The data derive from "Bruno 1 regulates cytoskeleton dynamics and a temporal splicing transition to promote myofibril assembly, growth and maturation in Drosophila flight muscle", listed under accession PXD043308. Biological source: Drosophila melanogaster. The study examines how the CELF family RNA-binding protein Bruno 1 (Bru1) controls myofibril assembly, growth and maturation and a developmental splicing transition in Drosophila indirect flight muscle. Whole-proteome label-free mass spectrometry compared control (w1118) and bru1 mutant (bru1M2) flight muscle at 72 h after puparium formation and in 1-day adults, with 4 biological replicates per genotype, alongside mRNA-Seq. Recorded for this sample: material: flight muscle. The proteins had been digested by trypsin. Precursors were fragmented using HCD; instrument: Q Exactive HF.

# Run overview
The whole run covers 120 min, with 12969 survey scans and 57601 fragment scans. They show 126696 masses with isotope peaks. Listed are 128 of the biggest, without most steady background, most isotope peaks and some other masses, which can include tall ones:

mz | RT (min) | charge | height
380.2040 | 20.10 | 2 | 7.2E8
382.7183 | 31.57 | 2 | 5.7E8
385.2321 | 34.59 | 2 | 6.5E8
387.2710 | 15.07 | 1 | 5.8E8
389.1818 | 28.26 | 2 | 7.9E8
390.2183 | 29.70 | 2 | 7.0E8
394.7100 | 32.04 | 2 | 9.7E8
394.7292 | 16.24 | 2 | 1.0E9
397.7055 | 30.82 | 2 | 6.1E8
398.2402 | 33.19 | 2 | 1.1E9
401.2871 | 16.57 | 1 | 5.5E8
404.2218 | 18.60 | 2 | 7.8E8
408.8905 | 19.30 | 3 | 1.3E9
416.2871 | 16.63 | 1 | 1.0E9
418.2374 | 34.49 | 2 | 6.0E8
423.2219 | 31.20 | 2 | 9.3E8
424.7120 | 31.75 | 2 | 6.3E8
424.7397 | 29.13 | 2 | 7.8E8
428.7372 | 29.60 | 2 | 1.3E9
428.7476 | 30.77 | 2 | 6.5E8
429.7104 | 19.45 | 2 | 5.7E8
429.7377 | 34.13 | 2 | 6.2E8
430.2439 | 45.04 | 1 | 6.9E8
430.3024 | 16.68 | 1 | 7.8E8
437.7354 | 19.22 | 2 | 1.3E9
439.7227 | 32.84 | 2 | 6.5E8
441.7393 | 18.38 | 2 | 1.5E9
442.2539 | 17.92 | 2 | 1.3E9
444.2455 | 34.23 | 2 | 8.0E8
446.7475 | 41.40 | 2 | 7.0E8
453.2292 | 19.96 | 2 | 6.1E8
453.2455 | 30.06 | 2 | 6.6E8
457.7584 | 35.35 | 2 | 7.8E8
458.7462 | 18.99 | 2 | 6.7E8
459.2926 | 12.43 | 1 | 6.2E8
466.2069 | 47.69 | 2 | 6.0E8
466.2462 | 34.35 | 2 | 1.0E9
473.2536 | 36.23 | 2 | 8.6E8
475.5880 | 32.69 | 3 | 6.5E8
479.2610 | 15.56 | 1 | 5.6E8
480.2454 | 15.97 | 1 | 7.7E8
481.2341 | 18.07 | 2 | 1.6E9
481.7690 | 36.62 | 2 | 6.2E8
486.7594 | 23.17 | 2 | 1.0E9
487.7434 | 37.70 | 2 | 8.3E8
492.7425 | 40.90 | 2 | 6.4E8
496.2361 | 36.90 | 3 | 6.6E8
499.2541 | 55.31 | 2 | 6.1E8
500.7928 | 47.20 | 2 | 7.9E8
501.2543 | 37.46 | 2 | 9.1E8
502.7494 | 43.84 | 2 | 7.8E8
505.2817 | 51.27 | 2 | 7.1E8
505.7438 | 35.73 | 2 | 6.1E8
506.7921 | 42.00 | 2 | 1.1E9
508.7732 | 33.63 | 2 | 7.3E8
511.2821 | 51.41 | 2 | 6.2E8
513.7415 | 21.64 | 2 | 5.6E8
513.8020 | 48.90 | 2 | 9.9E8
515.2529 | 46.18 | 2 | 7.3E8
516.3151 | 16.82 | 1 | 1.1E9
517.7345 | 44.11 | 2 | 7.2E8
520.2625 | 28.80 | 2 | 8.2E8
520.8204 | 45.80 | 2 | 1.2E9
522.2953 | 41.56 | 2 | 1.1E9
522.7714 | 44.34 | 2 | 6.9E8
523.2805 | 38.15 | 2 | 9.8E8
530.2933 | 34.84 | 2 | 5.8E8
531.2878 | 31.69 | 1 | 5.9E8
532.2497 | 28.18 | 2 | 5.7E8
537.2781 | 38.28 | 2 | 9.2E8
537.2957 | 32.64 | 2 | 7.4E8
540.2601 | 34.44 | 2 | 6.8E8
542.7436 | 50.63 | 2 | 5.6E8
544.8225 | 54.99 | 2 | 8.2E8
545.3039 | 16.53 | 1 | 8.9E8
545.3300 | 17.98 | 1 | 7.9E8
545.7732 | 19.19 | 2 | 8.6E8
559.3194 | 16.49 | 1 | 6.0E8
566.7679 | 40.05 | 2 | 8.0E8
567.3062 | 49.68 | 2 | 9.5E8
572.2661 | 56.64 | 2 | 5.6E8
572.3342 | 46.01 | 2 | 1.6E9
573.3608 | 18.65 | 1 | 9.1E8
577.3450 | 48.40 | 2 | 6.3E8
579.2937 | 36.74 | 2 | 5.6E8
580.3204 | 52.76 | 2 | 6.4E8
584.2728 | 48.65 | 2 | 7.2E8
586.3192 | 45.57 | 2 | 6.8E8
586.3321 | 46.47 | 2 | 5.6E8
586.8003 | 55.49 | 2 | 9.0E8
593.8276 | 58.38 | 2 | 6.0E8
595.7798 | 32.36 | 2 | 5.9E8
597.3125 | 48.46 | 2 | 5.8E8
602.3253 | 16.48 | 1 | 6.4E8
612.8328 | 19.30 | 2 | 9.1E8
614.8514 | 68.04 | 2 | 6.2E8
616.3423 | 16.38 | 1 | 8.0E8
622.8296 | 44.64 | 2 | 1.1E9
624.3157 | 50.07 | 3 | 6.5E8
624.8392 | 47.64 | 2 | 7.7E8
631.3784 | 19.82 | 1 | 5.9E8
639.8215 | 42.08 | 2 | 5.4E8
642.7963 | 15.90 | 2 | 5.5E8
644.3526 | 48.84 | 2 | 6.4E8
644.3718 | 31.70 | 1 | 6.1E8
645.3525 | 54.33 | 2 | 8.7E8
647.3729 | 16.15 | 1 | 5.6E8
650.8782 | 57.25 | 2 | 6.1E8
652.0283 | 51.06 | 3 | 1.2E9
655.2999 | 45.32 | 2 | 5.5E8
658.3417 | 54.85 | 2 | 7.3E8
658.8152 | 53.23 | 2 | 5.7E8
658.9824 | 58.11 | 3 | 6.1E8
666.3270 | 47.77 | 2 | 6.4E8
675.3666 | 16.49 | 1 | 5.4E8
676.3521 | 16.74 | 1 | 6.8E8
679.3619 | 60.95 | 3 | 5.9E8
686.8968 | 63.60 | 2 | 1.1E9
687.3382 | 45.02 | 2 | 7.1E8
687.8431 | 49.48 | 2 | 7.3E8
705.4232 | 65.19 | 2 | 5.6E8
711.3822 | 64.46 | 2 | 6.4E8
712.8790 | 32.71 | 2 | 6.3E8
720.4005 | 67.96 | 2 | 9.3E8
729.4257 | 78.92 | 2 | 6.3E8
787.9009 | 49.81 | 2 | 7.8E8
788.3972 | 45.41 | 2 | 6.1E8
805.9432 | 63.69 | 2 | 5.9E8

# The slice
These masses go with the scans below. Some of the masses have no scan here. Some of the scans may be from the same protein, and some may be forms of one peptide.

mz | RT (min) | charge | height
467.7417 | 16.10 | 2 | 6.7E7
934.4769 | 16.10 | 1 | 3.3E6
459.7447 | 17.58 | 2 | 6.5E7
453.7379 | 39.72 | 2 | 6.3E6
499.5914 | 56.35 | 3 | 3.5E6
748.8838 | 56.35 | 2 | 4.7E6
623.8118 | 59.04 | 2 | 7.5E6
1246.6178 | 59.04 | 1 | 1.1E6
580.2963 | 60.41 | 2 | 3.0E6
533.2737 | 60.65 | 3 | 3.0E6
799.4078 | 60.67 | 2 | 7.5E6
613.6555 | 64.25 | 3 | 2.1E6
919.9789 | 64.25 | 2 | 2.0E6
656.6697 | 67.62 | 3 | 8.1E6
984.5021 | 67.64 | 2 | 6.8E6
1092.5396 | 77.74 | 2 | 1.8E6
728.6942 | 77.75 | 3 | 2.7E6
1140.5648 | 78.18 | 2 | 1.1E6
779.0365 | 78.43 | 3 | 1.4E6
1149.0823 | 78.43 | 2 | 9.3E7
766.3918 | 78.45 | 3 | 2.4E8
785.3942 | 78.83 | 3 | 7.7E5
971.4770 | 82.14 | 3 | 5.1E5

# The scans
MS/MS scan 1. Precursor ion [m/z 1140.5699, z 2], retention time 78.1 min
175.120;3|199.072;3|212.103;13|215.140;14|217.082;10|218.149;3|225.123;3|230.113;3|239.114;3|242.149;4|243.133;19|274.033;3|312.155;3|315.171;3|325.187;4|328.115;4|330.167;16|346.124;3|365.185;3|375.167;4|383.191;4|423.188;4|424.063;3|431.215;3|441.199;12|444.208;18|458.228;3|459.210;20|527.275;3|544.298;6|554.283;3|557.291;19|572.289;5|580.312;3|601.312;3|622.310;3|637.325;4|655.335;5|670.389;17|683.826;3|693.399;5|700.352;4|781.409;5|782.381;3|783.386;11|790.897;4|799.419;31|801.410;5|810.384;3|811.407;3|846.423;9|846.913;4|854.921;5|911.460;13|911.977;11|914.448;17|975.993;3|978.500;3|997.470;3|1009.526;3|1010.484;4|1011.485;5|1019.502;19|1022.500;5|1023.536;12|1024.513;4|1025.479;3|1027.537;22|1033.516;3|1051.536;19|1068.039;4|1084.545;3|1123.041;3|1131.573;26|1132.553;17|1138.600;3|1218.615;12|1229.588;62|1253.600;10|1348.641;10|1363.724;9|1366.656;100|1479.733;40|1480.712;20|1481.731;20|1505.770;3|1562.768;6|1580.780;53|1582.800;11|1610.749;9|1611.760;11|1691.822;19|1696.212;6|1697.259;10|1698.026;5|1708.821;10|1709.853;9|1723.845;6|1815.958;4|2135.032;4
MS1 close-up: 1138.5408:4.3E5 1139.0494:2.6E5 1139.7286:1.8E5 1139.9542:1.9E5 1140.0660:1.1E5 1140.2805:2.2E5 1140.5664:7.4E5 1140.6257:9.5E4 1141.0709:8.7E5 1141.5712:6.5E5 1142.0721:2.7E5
Candidate: LESELQTLHSDLDELLN[Ammonia-loss]EAK, leaning, 75% / another sequence or form, doubtful, 25%
Source protein: Myosin heavy chain, muscle (Mhc, P05661), if the peptide is right
Explained peaks:
internal ES-18: 199.072
internal QT-18: 212.103
a2: 215.140
internal ES: 217.082
y2: 218.149
b2-18: 225.123
internal QT: 230.113
internal LQ: 242.149
b2: 243.133
b3-18: 312.155
internal ESE-18: 328.115
b3: 330.167
internal ESE: 346.124
a4: 431.215
b4-18: 441.199
y4: 444.208
internal SELQ: 458.228
b4: 459.210
a5: 544.298
b5-18: 554.283
y5: 557.291
b5: 572.289
y6: 670.389
y12^2: 683.826
b6: 700.352
y7-18: 781.409
y7-17: 782.381
b7-18: 783.386
y14^2: 790.897
y7: 799.419
b7: 801.410
y15-17^2: 846.423
y15^2: 854.921
y16^2: 911.460
y8: 914.448
y17^2: 975.993
y9-18: 1009.526
y9-17: 1010.484
y18^2: 1019.502
y9: 1027.537
b9-18: 1033.516
b9: 1051.536
precursor-18^2: 1131.573
y11: 1229.588
b11: 1253.600
y12-18: 1348.641
y12: 1366.656
y13: 1479.733
b13: 1481.731
y14-18: 1562.768
y14: 1580.780
b14: 1610.749
b14 13C: 1611.760
y15-17: 1691.822
y15: 1708.821
b15: 1723.845

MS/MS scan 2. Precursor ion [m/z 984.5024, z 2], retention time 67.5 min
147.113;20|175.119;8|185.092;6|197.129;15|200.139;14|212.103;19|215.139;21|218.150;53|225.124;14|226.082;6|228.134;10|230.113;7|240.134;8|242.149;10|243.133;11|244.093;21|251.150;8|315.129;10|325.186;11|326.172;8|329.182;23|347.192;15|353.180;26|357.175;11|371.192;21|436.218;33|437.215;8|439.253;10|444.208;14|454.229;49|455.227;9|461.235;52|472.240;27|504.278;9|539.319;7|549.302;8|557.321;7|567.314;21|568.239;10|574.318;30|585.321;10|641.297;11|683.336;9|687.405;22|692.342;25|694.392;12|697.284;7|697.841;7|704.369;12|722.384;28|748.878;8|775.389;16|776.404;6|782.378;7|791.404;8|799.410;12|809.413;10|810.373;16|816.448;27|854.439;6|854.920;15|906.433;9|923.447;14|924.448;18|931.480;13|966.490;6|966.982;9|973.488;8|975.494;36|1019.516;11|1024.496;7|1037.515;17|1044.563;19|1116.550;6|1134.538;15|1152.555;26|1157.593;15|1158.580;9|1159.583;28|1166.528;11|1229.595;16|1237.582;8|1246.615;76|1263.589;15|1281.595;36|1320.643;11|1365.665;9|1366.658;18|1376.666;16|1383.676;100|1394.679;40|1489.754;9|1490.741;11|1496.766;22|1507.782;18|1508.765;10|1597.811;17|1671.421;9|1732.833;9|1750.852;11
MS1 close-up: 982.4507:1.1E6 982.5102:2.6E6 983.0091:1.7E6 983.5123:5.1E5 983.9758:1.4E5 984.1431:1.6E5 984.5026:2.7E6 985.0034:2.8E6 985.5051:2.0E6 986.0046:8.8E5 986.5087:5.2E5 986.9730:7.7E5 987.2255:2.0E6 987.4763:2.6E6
Candidate: ELQTLHSDLDELLNEAK, confident, 99%
Source protein: Myosin heavy chain, muscle (Mhc, P05661)
Explained peaks:
y1: 147.113
y2-18: 200.139
internal QT-18: 212.103
a2: 215.139
y2: 218.150
b2-18: 225.124
internal NE-18: 226.082
internal LN: 228.134
internal QT: 230.113
internal LQ: 242.149
b2: 243.133
internal NE: 244.093
internal LH: 251.150
internal NEA: 315.129
y3-18: 329.182
y3: 347.192
b3-18: 353.180
internal LNE: 357.175
b3: 371.192
y4-17: 444.208
b4-18: 454.229
y4: 461.235
b4: 472.240
b5-18: 567.314
y5: 574.318
b5: 585.321
b11^2: 641.297
y12-18^2: 683.336
y6: 687.405
y12^2: 692.342
a6: 694.392
b12^2: 697.841
b6-18: 704.369
b6: 722.384
y13^2: 748.878
b7-18: 791.404
y14^2: 799.410
b7: 809.413
y7: 816.448
y15-18^2: 854.439
y15-17^2: 854.920
b8-18: 906.433
b8: 924.448
y8: 931.480
precursor-18^2: 975.494
b9-18: 1019.516
b9: 1037.515
y9: 1044.563
b10-18: 1134.538
b10: 1152.555
y10: 1159.583
y11-17: 1229.595
y11: 1246.615
b11-18: 1263.589
b11: 1281.595
y12-18: 1365.665
y12-17: 1366.658
b12-18: 1376.666
y12: 1383.676
b12: 1394.679
b13-18: 1489.754
b13-17: 1490.741
y13: 1496.766
b13: 1507.782
y14: 1597.811
b15-18: 1732.833
b15: 1750.852

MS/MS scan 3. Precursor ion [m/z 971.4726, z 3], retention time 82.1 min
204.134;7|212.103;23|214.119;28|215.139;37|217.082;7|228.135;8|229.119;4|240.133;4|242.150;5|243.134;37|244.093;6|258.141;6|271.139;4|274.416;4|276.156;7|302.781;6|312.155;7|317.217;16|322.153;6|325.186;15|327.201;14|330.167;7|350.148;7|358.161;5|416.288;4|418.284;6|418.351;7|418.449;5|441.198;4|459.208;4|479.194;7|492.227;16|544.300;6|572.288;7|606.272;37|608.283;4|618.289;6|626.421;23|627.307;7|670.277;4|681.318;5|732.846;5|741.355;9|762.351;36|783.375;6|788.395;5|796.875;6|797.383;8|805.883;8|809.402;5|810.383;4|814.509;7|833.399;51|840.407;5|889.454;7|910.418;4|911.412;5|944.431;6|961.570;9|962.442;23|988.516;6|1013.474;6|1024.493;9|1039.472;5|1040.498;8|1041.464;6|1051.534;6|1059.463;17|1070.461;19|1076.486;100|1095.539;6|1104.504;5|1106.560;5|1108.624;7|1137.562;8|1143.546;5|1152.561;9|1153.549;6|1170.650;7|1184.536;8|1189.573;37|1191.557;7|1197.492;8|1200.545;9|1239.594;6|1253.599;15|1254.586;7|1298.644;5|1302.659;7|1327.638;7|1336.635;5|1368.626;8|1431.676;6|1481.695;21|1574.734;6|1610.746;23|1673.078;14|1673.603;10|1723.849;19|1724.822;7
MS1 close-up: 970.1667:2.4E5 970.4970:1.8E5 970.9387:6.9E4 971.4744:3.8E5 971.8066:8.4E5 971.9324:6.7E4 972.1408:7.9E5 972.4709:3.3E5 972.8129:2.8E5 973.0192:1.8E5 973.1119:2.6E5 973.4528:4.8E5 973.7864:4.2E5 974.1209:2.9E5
Candidate: LESELQTLHSDLDELLNEAK[Formyl]NSEEK, fairly confident, 90%
Source protein: Myosin heavy chain, muscle (Mhc, P05661)
Explained peaks:
a2: 215.139
internal ES: 217.082
internal LN: 228.135
internal DL: 229.119
internal LQ: 242.150
b2: 243.134
internal NE: 244.093
y2-18: 258.141
internal K[Formyl]N: 271.139
y2: 276.156
b3-18: 312.155
b3: 330.167
internal LDE: 358.161
b4-18: 441.198
b4: 459.208
y4: 492.227
a5: 544.300
b5: 572.288
y5: 606.272
b11-18^2: 618.289
b11^2: 627.307
b13-17^2: 732.846
b13^2: 741.355
y6: 762.351
b7-18: 783.375
b14-18^2: 796.875
b14-17^2: 797.383
b14^2: 805.883
y7: 833.399
y8-18: 944.431
y8: 962.442
b18^2: 1040.498
b9: 1051.534
y9-17: 1059.463
y9: 1076.486
y10: 1189.573
b11: 1253.599
b22^2: 1254.586
y11: 1302.659
y12: 1431.676
b13: 1481.695
b14: 1610.746
b15: 1723.849

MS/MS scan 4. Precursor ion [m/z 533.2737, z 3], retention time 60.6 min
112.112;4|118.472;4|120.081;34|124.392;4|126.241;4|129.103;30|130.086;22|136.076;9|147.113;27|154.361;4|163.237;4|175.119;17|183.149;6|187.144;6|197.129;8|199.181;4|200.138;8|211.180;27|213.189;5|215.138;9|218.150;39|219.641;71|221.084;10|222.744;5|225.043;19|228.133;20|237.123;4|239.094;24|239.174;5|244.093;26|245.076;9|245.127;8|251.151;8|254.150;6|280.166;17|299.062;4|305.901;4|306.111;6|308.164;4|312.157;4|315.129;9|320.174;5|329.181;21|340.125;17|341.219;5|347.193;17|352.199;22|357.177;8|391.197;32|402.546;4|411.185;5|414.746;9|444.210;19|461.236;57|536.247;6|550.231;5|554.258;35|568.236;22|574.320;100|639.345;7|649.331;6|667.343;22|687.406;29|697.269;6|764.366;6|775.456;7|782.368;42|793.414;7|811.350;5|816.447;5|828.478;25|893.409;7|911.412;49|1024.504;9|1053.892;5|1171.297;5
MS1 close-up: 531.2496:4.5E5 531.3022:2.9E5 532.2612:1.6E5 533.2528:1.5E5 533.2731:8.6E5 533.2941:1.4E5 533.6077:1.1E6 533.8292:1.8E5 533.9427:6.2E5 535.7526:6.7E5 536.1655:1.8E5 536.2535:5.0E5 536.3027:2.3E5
Relative to scan 2, this peptide measures about 370.19 Da lighter. Shared peaks include that scan's y1, y2, y3, y4, y5, y6 and y7. Moved by the same mass: scan 2's b6 to 352.199 (b3 here), b8 to 554.258 (b5 here), b10 to 782.368 (b7 here), b11 to 911.412 (b8 here), b12 to 1024.504 (b9 here).
Candidate: TLHSDLDELLNEAK, confident, 99%
Source protein: Myosin heavy chain, muscle (Mhc, P05661)
Explained peaks:
y1-18: 129.103
y1-17: 130.086
y1: 147.113
a2: 187.144
b2-18: 197.129
y2-18: 200.138
b2: 215.138
y2: 218.150
internal LN: 228.133
internal NE: 244.093
internal DE: 245.076
internal LH: 251.151
internal NEA: 315.129
y3-18: 329.181
internal HSD: 340.125
internal LLN: 341.219
y3: 347.193
b3: 352.199
internal LNE: 357.177
y4-17: 444.210
y4: 461.236
b5-18: 536.247
b5: 554.258
y5: 574.320
a6: 639.345
b6-18: 649.331
b6: 667.343
y6: 687.406
b7: 782.368
y7: 816.447
b8-18: 893.409
b8: 911.412
b9: 1024.504

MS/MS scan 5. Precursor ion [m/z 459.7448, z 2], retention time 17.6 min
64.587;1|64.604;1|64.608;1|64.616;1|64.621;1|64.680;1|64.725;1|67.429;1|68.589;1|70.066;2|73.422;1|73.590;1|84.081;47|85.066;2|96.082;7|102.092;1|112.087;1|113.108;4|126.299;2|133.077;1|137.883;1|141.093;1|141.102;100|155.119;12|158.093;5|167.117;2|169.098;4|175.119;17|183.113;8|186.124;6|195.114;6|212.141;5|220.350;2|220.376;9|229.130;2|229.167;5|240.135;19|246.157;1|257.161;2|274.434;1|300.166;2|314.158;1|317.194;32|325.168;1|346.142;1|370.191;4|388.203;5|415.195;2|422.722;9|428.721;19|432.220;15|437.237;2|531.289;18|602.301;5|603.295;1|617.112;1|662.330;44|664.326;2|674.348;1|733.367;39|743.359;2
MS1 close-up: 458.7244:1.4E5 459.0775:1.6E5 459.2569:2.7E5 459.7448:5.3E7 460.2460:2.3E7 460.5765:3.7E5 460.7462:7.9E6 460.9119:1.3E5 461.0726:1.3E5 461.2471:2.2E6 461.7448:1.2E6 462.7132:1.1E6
Candidate: K[Carbamidomethyl]AMVDAAR, tentative, 60% / [Carbamidomethyl]-KAMVDAAR, doubtful, 30%
The site of the modification is ambiguous.
Source protein: Myosin heavy chain, muscle (Mhc, P05661)
Explained peaks (first sequence):
immonium R-17: 112.087
y1-17: 158.093
y1: 175.119
y2-17: 229.130
a2: 229.167
b2-17: 240.135
y2: 246.157
b2: 257.161
y3-17: 300.166
y3: 317.194
internal MVD: 346.142
b3-18: 370.191
b3: 388.203
y4-17: 415.195
y4: 432.220
y5: 531.289
b5: 602.301
y6: 662.330
y7: 733.367

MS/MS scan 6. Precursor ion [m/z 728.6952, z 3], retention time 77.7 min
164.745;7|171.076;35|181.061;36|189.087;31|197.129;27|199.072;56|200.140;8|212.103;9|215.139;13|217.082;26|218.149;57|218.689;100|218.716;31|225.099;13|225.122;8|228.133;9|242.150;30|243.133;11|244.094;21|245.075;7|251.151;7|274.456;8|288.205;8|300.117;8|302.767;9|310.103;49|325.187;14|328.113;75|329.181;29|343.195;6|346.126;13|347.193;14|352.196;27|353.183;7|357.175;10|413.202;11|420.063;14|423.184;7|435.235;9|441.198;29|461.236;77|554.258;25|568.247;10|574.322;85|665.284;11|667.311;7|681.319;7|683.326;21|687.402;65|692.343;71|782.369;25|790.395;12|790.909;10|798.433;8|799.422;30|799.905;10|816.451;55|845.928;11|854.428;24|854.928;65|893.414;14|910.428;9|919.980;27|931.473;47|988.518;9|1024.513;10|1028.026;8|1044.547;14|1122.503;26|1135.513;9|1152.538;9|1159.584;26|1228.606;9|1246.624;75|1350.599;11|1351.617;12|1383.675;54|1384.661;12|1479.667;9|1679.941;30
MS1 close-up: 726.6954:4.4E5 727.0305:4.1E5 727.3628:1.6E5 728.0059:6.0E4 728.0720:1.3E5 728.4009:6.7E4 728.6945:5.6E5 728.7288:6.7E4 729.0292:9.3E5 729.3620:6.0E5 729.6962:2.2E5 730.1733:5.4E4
Against scan 2, this peptide measures about 216.07 Da heavier. The peaks in common include scan 2's y6, y7, y8, y9, y10, y11, y12 and y12^2.
Candidate: ESELQTLHSDLDELLNEAK, confident, 99%
Source protein: Myosin heavy chain, muscle (Mhc, P05661)
Explained peaks:
a2: 189.087
internal TL-18: 197.129
b2-18: 199.072
y2-18: 200.140
internal TL: 215.139
b2: 217.082
y2: 218.149
internal HS: 225.099
internal EL-18: 225.122
internal LN: 228.133
internal LQ: 242.150
internal EL: 243.133
internal NE: 244.094
internal DE: 245.075
internal LH: 251.151
b3-18: 328.113
y3-18: 329.181
b3: 346.126
y3: 347.193
internal TLH: 352.196
internal LNE: 357.175
b4-18: 441.198
y4: 461.236
y5: 574.322
y6: 687.402
y12^2: 692.343
y14-18^2: 790.395
y7-18: 798.433
y7: 816.451
y15-18^2: 854.428
y15-17^2: 854.928
b16-18^2: 910.428
y16^2: 919.980
y8: 931.473
y18^2: 1028.026
y9: 1044.547
b10-18: 1122.503
y10: 1159.584
y11-18: 1228.606
y11: 1246.624
b12-17: 1351.617
y12: 1383.675
b13-18: 1479.667

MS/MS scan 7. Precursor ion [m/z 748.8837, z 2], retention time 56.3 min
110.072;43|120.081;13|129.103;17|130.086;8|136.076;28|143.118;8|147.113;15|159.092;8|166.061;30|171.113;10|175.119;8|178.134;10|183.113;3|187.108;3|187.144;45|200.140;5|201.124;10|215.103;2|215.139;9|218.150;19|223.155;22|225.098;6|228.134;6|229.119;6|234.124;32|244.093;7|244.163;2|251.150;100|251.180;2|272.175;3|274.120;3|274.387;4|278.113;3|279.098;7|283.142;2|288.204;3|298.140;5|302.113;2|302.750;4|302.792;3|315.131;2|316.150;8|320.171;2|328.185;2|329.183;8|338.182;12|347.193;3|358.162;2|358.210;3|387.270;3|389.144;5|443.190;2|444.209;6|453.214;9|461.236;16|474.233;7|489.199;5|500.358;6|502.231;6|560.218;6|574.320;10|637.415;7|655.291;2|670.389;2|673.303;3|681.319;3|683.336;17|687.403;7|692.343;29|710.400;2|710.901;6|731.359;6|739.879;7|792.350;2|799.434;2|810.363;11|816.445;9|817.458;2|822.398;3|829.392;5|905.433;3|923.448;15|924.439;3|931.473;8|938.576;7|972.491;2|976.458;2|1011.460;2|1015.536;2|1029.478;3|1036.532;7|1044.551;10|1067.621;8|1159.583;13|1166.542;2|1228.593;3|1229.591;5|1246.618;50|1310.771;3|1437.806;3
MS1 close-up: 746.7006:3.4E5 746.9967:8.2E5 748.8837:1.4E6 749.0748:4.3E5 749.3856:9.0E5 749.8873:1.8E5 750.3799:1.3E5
Compared with scan 4, this peptide measures about 101.05 Da lighter. Recurring here: scan 4's y1, y2, y3, y4, y5, y6 and y7. Moved by the same mass: that scan's b3 to 251.150 (b2 here), b5 to 453.214 (b4 here), b7 to 681.319 (b6 here), b8 to 810.363 (b7 here), b9 to 923.448 (b8 here).
Candidate: LHSDLDELLNEAK, confident, 99%
Source protein: Myosin heavy chain, muscle (Mhc, P05661)
Explained peaks:
immonium H: 110.072
y1-18: 129.103
y1-17: 130.086
y1: 147.113
y2-18: 200.140
y2-17: 201.124
y2: 218.150
a2: 223.155
internal HS: 225.098
internal LN: 228.134
internal DL: 229.119
internal NE: 244.093
b2: 251.150
internal SDL-18: 298.140
internal NEA: 315.131
internal SDL: 316.150
b3-18: 320.171
y3-18: 329.183
b3: 338.182
y3: 347.193
internal LDE: 358.162
y4-17: 444.209
b4: 453.214
y4: 461.236
y5: 574.320
b6: 681.319
y12-18^2: 683.336
y6: 687.403
y12^2: 692.343
precursor-18^2: 739.879
b7-18: 792.350
b7: 810.363
y7: 816.445
b8-18: 905.433
b8: 923.448
y8: 931.473
b9: 1036.532
y9: 1044.551
y10: 1159.583
y11-17: 1229.591
y11: 1246.618

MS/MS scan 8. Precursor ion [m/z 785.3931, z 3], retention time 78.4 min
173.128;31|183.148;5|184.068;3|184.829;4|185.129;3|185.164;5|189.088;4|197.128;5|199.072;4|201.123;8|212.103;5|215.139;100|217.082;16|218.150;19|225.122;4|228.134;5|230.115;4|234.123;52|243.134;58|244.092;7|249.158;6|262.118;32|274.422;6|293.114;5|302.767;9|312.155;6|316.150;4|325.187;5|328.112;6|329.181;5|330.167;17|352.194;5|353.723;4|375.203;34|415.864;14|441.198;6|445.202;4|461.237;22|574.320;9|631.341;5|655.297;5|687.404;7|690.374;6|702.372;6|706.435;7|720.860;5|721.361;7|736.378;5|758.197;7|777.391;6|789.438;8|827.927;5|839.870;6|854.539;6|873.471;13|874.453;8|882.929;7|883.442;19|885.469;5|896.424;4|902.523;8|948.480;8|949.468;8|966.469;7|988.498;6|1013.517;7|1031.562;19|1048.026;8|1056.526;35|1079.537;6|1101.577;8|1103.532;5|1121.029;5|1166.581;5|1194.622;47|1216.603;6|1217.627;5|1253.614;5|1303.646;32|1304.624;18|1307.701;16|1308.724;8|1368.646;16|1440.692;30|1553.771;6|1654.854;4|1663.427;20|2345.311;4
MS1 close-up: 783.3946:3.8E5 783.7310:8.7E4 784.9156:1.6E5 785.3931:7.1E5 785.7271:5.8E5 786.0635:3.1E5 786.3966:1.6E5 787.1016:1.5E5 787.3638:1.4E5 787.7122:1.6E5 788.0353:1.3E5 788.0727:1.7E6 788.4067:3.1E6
Against scan 6, this peptide measures about 170.09 Da heavier. Recurring here: scan 6's y2, y4, y5 and y6. Moved by the same mass, divided by the ion's charge: scan 6's y8 to 1101.577 (y9 here), y12 to 1553.771 (y13 here), y12^2 to 777.391 (y13^2 here).
Candidate: LESELQTLHSDLDE[Carbamidomethyl]LLNEAK, fairly confident, 90%
Source protein: Myosin heavy chain, muscle (Mhc, P05661)
Explained peaks:
internal ES-28: 189.088
internal ES-18: 199.072
y2-17: 201.123
internal QT-18: 212.103
a2: 215.139
internal ES: 217.082
y2: 218.150
b2-18: 225.122
internal LN: 228.134
internal QT: 230.115
b2: 243.134
internal NE: 244.092
b3-18: 312.155
internal SDL: 316.150
y3-18: 329.181
b3: 330.167
b4-18: 441.198
y4: 461.237
y5: 574.320
y6: 687.404
y12^2: 720.860
y12^2 13C: 721.361
y13^2: 777.391
y14^2: 827.927
y7: 873.471
y15-18^2: 882.929
y15-17^2: 883.442
y16^2: 948.480
y8: 988.498
y18-17^2: 1048.026
y18^2: 1056.526
y9: 1101.577
y19^2: 1121.029
y10: 1216.603
b11: 1253.614
y11: 1303.646
y12: 1440.692
y13: 1553.771
y14: 1654.854

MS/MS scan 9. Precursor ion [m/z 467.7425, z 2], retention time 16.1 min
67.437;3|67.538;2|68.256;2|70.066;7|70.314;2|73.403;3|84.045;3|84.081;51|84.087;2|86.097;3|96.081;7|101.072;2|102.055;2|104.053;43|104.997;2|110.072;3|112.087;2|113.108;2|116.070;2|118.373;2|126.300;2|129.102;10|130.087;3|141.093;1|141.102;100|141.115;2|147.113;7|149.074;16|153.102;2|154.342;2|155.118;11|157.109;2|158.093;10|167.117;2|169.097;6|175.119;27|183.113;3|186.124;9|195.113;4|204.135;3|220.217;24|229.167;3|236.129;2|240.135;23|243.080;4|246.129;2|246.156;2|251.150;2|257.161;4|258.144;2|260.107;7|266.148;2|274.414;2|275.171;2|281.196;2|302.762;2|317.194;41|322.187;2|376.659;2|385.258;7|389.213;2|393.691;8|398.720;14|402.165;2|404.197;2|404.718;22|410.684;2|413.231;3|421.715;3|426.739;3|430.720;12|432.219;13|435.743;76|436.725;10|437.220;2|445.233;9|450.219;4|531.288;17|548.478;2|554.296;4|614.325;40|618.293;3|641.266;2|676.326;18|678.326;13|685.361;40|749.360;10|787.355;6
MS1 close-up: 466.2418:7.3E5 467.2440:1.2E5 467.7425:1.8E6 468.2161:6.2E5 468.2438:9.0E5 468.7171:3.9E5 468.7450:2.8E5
Candidate: K[Carbamidomethyl]AM[Oxidation]VDAAR, fairly confident, 85% / another sequence or form, doubtful, 15%
Source protein: Myosin heavy chain, muscle (Mhc, P05661)
Explained peaks:
immonium M: 104.053
immonium R-17: 112.087
y1-18: 157.109
y1-17: 158.093
y1: 175.119
a2: 229.167
b2-17: 240.135
y2: 246.156
b2: 257.161
y5^2: 266.148
y3: 317.194
b3: 404.197
y4: 432.219
precursor-64^2: 435.743
y5: 531.288
b5-64: 554.296
y6-64: 614.325
b5: 618.293
y6: 678.326
y7-64: 685.361
y7: 749.360

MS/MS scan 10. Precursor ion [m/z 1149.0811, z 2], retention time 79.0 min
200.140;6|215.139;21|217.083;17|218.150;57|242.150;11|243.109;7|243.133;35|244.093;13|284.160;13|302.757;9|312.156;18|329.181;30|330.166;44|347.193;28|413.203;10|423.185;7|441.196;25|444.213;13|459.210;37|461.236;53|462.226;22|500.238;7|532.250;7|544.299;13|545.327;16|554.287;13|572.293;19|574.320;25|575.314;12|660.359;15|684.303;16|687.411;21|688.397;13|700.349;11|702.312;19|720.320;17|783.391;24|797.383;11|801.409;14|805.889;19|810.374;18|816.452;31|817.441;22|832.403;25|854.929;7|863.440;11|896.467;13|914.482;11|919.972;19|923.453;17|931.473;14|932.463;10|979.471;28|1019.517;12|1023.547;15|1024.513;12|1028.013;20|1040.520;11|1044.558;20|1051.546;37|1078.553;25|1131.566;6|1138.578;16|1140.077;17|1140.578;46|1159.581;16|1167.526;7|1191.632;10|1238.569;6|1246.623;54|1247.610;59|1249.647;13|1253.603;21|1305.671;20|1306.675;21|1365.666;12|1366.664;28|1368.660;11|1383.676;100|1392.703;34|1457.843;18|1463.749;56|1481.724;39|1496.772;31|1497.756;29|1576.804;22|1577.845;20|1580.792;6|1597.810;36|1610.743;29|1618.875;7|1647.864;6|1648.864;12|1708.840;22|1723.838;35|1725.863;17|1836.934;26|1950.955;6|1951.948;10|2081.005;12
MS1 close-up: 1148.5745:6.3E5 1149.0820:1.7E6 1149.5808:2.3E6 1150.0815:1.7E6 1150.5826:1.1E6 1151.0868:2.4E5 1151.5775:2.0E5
Compared with scan 8, this peptide measures about 57.01 Da lighter. Shared peaks include scan 8's b2, b3, b11, y2, y4, y5 and y6. Moved by the same mass: that scan's y7 to 816.452, y8 to 931.473, y9 to 1044.558, y10 to 1159.581, y11 to 1246.623.
Candidate: LESELQTLHSDLDELLNEAK, confident, 99%
Source protein: Myosin heavy chain, muscle (Mhc, P05661)
Explained peaks:
y2-18: 200.140
a2: 215.139
internal ES: 217.083
y2: 218.150
internal LQ: 242.150
b2: 243.133
internal NE: 244.093
b3-18: 312.156
y3-18: 329.181
b3: 330.166
y3: 347.193
b4-18: 441.196
y4-17: 444.213
b4: 459.210
y4: 461.236
a5: 544.299
b5-18: 554.287
b5: 572.293
y5: 574.320
y6: 687.411
b6: 700.349
b7-18: 783.391
b14-17^2: 797.383
b7: 801.409
b14^2: 805.889
y7: 816.452
y15-17^2: 854.929
y15^2: 863.440
b8-18: 896.467
b8: 914.482
y16^2: 919.972
y8: 931.473
y18-17^2: 1019.517
a9: 1023.547
y18^2: 1028.013
b18^2: 1040.520
y9: 1044.558
b9: 1051.546
b10: 1138.578
precursor-18^2: 1140.077
precursor-17^2: 1140.578
y10: 1159.581
y11: 1246.623
b11: 1253.603
y12-18: 1365.666
b12: 1366.664
y12: 1383.676
b13: 1481.724
y13: 1496.772
y14-17: 1580.792
y14: 1597.810
b14: 1610.743
y15-17: 1708.840
b15: 1723.838
y15: 1725.863
b16: 1836.934
b17: 1950.955
b17 13C: 1951.948
Apparently also in the isolation window: STLTDMAIASGGIVFGDDADLVK/2 at m/z 1148.58, with y5 545.327, y6 660.359, b7 720.320, y8 832.403, y9 979.471, y11 1191.632, y13 1305.671, y14 1392.703, y15 1463.749, y17 1647.864

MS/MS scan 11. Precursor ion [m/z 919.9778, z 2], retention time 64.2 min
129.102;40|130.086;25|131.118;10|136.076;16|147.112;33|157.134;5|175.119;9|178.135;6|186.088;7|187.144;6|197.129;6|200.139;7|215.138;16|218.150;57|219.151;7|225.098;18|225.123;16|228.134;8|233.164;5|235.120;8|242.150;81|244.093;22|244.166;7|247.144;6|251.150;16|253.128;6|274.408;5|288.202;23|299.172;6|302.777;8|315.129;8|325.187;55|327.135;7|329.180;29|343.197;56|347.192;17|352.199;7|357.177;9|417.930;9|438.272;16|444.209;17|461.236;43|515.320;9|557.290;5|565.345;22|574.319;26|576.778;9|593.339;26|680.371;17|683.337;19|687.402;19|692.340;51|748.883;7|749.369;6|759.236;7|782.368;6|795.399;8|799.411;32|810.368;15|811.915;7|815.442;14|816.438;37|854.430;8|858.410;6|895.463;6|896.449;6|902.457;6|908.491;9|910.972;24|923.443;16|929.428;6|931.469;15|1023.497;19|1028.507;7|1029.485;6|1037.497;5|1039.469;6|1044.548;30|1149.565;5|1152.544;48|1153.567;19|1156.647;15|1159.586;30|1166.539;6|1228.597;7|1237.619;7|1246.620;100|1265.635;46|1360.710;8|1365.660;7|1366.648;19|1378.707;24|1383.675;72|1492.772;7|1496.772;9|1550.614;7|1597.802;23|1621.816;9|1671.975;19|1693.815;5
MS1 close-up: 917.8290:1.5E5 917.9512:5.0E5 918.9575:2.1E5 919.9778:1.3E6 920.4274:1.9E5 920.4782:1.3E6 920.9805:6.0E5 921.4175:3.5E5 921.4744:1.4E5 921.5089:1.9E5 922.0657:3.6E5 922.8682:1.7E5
Compared with scan 2, this peptide measures about 129.05 Da lighter. The peaks in common include that scan's y10, y11, y12, y12^2, y13, y13^2, y14 and y14^2. Shifted by that mass: scan 2's b3 to 242.150 (b2 here), b4 to 343.197 (b3 here), b6 to 593.339 (b5 here), b7 to 680.371 (b6 here), b8 to 795.399 (b7 here).
Candidate: LQTLHSDLDELLNEAK, confident, 99%
Source protein: Myosin heavy chain, muscle (Mhc, P05661)
Explained peaks:
y1-18: 129.102
y1-17: 130.086
y1: 147.112
internal TL-28: 187.144
internal TL-18: 197.129
y2-18: 200.139
internal TL: 215.138
y2: 218.150
internal HS: 225.098
b2-17: 225.123
internal LN: 228.134
b2: 242.150
internal NE: 244.093
internal LH: 251.150
internal NEA: 315.129
b3-18: 325.187
y3-18: 329.180
b3: 343.197
y3: 347.192
internal TLH: 352.199
internal LNE: 357.177
b4-18: 438.272
y4-17: 444.209
y4: 461.236
y5-17: 557.290
a5: 565.345
y5: 574.319
b10^2: 576.778
b5: 593.339
b6: 680.371
y12-18^2: 683.337
y6: 687.402
y12^2: 692.340
y13^2: 748.883
b7: 795.399
y14^2: 799.411
y7: 816.438
y15-18^2: 854.430
b8: 908.491
precursor-18^2: 910.972
y8: 931.469
b9: 1023.497
y9: 1044.548
b10: 1152.544
y10: 1159.586
y11-18: 1228.597
y11: 1246.620
b11: 1265.635
b12-18: 1360.710
y12-18: 1365.660
y12-17: 1366.648
b12: 1378.707
y12: 1383.675
b13: 1492.772
y13: 1496.772
y14: 1597.802
b14: 1621.816

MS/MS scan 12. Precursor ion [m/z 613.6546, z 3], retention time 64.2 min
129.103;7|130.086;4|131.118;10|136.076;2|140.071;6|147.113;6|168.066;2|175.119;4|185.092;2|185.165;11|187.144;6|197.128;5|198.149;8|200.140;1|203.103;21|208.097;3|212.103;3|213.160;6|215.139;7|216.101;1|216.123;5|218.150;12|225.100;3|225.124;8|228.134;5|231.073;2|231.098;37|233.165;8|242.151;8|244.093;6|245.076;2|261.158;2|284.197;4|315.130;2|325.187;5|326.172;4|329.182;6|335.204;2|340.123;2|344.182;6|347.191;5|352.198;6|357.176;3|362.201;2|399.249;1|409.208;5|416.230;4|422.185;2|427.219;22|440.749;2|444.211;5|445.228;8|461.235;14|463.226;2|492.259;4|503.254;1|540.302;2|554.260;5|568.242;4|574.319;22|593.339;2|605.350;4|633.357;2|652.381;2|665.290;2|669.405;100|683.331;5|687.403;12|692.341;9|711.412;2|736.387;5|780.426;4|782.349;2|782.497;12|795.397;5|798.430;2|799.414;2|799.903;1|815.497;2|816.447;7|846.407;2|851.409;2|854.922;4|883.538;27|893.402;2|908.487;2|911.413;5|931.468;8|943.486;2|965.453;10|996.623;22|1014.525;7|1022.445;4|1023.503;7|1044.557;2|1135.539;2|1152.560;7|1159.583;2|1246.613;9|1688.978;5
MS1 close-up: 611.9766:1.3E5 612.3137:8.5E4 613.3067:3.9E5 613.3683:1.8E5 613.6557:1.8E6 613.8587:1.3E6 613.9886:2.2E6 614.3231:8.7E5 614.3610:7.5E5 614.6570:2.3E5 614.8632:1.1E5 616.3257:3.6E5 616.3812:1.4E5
The same neutral mass as scan 11, in a different charge state and at about the same time. The peaks in common include that scan's y6, y7, y8, y9, y10, y11, y12^2 and y14^2.
Candidate: LQTLHSDLDELLNEAK, confident, 99%
Source protein: Myosin heavy chain, muscle (Mhc, P05661)
Explained peaks:
y1-18: 129.103
y1-17: 130.086
y1: 147.113
internal TL-28: 187.144
internal TL-18: 197.128
y2-18: 200.140
internal TL: 215.139
y2: 218.150
internal HS: 225.100
b2-17: 225.124
internal LN: 228.134
b2: 242.151
internal NE: 244.093
internal DE: 245.076
internal NEA: 315.130
b3-18: 325.187
b3-17: 326.172
y3-18: 329.182
y6-18^2: 335.204
internal HSD: 340.123
y3: 347.191
internal TLH: 352.198
internal LNE: 357.176
y4-17: 444.211
y4: 461.235
b9-18^2: 503.254
y5: 574.319
b5: 593.339
y12-18^2: 683.331
y6: 687.403
y12^2: 692.341
b7: 795.397
y7-18: 798.430
y14^2: 799.414
y7: 816.447
y15-17^2: 854.922
b8: 908.487
y8: 931.468
b9: 1023.503
y9: 1044.557
b10-17: 1135.539
b10: 1152.560
y10: 1159.583
y11: 1246.613

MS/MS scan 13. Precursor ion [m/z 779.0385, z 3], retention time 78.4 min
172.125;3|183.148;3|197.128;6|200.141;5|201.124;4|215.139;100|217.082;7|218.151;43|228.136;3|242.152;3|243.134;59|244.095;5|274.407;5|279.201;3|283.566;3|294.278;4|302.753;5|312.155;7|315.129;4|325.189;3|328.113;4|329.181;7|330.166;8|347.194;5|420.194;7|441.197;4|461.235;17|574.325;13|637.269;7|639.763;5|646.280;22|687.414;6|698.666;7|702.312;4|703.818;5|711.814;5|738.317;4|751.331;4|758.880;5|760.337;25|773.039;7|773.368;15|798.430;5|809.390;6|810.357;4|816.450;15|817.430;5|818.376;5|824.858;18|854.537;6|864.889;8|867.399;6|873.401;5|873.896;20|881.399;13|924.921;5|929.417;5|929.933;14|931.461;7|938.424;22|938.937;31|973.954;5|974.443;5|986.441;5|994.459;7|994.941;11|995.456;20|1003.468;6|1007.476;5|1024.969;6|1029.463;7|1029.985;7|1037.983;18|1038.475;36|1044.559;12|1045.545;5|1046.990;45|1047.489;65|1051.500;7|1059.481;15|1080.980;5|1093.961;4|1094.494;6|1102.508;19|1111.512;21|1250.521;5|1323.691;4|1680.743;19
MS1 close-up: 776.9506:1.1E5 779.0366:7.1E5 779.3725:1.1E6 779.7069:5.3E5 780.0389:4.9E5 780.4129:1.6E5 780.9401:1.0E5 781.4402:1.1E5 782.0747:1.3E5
Against scan 8, this peptide measures about 19.06 Da lighter. Recurring here: that scan's b2, b3, y2, y4, y5 and y6. Moved by the same mass, divided by the ion's charge: scan 8's y16^2 to 938.937, y18^2 to 1046.990, y19^2 to 1111.512.
Candidate: LESELQTLHSDLDELLNEAK and a calcium ion in place of two protons (+37.947 Da), position not fixed by the fragments, fairly confident, 90%
Source protein: Myosin heavy chain, muscle (Mhc, P05661)
Explained peaks:
y2-18: 200.141
y2-17: 201.124
a2: 215.139
internal ES: 217.082
y2: 218.151
internal LN: 228.136
internal LQ: 242.152
b2: 243.134
internal NE: 244.095
b3-18: 312.155
internal NEA: 315.129
y3-18: 329.181
b3: 330.166
y3: 347.194
b4-18: 441.197
y4: 461.235
y5: 574.325
b11-18^2: 637.269
b11^2: 646.280
y6: 687.414
y12-18^2: 702.312
b13-18^2: 751.331
b13^2: 760.337
precursor-18^3: 773.039
precursor-17^3: 773.368
y7-18: 798.430
y14-18^2: 809.390
y7: 816.450
y14^2: 818.376
b14^2: 824.858
y15-18^2: 873.401
y15-17^2: 873.896
b15^2: 881.399
b16-17^2: 929.417
y16-18^2: 929.933
y8: 931.461
y16^2: 938.937
b17-17^2: 986.441
y17-18^2: 994.459
b17^2: 994.941
y17^2: 1003.468
y18-18^2: 1037.983
y18-17^2: 1038.475
y9: 1044.559
y18^2: 1046.990
y18^2 13C: 1047.489
b18^2: 1059.481
y19-18^2: 1102.508
y19^2: 1111.512

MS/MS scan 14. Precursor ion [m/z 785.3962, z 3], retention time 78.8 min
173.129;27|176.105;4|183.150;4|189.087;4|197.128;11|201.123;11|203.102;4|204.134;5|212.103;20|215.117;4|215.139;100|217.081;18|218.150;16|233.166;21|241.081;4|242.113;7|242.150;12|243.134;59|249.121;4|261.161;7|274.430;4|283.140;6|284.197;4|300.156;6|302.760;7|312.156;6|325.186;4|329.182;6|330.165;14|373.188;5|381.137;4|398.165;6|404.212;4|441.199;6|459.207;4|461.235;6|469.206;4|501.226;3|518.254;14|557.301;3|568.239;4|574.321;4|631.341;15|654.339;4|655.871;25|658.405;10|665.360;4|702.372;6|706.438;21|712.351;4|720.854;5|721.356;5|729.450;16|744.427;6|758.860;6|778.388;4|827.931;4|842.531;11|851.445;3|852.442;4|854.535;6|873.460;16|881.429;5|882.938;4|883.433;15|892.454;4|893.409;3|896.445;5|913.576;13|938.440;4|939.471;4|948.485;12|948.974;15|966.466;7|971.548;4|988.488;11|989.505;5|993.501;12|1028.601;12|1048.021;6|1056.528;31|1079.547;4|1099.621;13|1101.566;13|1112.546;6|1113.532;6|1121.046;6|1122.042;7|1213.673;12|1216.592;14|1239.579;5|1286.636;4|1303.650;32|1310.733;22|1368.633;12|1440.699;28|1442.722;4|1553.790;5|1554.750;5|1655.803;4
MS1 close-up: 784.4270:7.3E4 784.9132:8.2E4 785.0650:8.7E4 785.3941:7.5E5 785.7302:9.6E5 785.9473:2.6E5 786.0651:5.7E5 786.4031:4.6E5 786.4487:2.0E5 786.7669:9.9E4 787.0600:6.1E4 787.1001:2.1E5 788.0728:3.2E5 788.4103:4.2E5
Same precursor as scan 8 and at about the same time. A modification may sit on another residue here, which would move the fragments between the two sites. Recurring here: scan 8's y11, y12, y12^2, y13, y14^2, y16^2, y18^2 and y19^2.
Candidate: LESELQTLHSDLDELLNE[Carbamidomethyl]AK, leaning, 65% / LESELQTLHSDLDELLNEAK[Carbamidomethyl], doubtful, 10% / another sequence or form, doubtful, 25%
The site of the modification is ambiguous.
Source protein: Myosin heavy chain, muscle (Mhc, P05661), if the peptide is right
Explained peaks (first sequence):
internal ES-28: 189.087
y2-17: 201.123
a2: 215.139
internal ES: 217.081
y2: 218.150
internal LQ: 242.150
b2: 243.134
b3-18: 312.156
b3: 330.165
y3: 404.212
b4-18: 441.199
b4: 459.207
y4-17: 501.226
y4: 518.254
y5: 631.341
y12-17^2: 712.351
y12^2: 720.854
y12^2 13C: 721.356
y6: 744.427
y14^2: 827.931
y7: 873.460
y15-18^2: 882.938
y15-17^2: 883.433
y16-18^2: 939.471
y16^2: 948.485
y8: 988.488
y18-17^2: 1048.021
y18^2: 1056.528
y9: 1101.566
y19-17^2: 1112.546
y19^2: 1121.046
y10: 1216.592
y11-17: 1286.636
y11: 1303.650
y12: 1440.699
y13: 1553.790

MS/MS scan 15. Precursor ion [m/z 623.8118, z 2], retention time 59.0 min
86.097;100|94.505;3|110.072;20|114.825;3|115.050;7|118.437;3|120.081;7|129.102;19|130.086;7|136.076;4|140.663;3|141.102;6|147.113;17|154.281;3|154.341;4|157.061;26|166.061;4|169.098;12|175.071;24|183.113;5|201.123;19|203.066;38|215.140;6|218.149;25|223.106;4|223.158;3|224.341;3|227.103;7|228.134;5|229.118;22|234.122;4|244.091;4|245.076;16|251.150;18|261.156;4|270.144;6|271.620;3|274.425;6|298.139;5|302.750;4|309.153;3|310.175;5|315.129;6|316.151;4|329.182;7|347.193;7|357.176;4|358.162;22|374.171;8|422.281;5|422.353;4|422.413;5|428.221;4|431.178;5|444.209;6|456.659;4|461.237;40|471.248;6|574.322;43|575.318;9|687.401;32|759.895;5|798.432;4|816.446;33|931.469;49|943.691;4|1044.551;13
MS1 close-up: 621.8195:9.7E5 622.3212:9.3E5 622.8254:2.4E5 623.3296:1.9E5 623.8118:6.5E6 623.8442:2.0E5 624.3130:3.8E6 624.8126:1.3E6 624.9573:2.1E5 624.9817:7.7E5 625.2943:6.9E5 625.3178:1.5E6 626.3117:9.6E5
Relative to scan 7, this peptide measures about 250.14 Da lighter. Recurring here: that scan's y2, y3, y4, y5, y6, y7, y8 and y9. Moved by the same mass: scan 7's b4 to 203.066 (b2 here), b6 to 431.178 (b4 here).
Candidate: SDLDELLNEAK, confident, 99%
Source protein: Myosin heavy chain, muscle (Mhc, P05661)
Explained peaks:
immonium L/I: 86.097
y1-18: 129.102
y1-17: 130.086
y1: 147.113
a2: 175.071
y2-17: 201.123
b2: 203.066
y2: 218.149
internal LN: 228.134
internal DL: 229.118
internal NE: 244.091
internal DE: 245.076
b3-18: 298.139
internal NEA: 315.129
b3: 316.151
y3-18: 329.182
y3: 347.193
internal LNE: 357.176
internal LDE: 358.162
b4: 431.178
y4-17: 444.209
y4: 461.237
internal LDEL: 471.248
y5: 574.322
y6: 687.401
y7-18: 798.432
y7: 816.446
y8: 931.469
y9: 1044.551

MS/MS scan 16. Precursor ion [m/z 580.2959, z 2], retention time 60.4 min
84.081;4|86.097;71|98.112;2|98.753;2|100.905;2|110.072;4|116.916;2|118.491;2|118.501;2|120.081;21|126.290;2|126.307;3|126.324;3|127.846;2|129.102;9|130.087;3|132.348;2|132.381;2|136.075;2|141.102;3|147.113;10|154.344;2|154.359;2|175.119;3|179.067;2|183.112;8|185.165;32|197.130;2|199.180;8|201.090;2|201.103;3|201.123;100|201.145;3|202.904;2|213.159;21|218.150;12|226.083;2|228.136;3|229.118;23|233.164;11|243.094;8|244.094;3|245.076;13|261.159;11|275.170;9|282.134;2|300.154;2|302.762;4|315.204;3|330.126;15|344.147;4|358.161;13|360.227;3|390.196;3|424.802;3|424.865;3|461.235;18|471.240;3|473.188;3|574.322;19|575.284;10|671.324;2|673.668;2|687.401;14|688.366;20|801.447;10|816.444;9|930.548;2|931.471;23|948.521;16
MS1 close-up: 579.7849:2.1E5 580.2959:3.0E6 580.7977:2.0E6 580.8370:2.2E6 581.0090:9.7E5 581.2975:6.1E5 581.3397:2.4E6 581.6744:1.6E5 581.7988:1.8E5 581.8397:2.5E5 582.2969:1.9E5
Against scan 15, the neutral mass is about 87.03 Da lighter. Recurring here: scan 15's y1, y2, y4, y5, y6, y7 and y8. Shifted by that mass: that scan's b3 to 229.118 (b2 here), b4 to 344.147 (b3 here).
Candidate: DLDELLNEAK, confident, 99%
Source protein: Myosin heavy chain, muscle (Mhc, P05661)
Explained peaks:
immonium K-17: 84.081
immonium L/I: 86.097
y1-18: 129.102
y1-17: 130.087
y1: 147.113
a2: 201.123
y2: 218.150
internal NE-18: 226.083
internal LN: 228.136
b2: 229.118
internal NE: 244.094
internal DE: 245.076
b3: 344.147
internal LDE: 358.161
y4: 461.235
b4: 473.188
y5: 574.322
y6: 687.401
y7: 816.444
y8: 931.471

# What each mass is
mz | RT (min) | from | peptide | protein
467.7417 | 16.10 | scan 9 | K[Carbamidomethyl]AM[Oxidation]VDAAR | Mhc
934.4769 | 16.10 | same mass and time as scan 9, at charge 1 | K[Carbamidomethyl]AM[Oxidation]VDAAR | Mhc
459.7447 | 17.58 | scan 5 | K[Carbamidomethyl]AMVDAAR (site uncertain) | Mhc
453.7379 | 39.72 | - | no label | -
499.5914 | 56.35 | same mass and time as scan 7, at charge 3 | LHSDLDELLNEAK | Mhc
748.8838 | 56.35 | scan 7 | LHSDLDELLNEAK | Mhc
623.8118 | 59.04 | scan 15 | SDLDELLNEAK | Mhc
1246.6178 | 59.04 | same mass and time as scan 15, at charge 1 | SDLDELLNEAK | Mhc
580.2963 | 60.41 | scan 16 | DLDELLNEAK | Mhc
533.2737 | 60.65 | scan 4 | TLHSDLDELLNEAK | Mhc
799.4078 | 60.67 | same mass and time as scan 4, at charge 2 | TLHSDLDELLNEAK | Mhc
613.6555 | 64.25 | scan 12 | LQTLHSDLDELLNEAK | Mhc
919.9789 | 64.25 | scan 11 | LQTLHSDLDELLNEAK | Mhc
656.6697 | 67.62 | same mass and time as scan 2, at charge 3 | ELQTLHSDLDELLNEAK | Mhc
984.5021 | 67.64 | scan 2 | ELQTLHSDLDELLNEAK | Mhc
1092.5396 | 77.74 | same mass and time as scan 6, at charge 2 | ESELQTLHSDLDELLNEAK | Mhc
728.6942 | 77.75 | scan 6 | ESELQTLHSDLDELLNEAK | Mhc
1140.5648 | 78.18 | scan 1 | LESELQTLHSDLDELLN[Ammonia-loss]EAK (uncertain) | Mhc, if the peptide is right
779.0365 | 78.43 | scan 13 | LESELQTLHSDLDELLNEAK + a calcium ion in place of two protons (+37.947 Da) (site open) | Mhc
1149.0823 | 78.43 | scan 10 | LESELQTLHSDLDELLNEAK | Mhc
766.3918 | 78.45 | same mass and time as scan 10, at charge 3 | LESELQTLHSDLDELLNEAK | Mhc
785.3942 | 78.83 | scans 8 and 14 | LESELQTLHSDLDE[Carbamidomethyl]LLNEAK | Mhc
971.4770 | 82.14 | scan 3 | LESELQTLHSDLDELLNEAK[Formyl]NSEEK | Mhc

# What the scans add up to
- Scans 2, 3, 4, 5, 6, 7, 8, 9, 10, 11, 12, 13, 15 and 16: 10 peptides of Myosin heavy chain, muscle (Mhc, P05661). These scans cover residues 1729-1753 and 1756-1763 of its 1962 residues. Scans 1 and 14 may belong here too.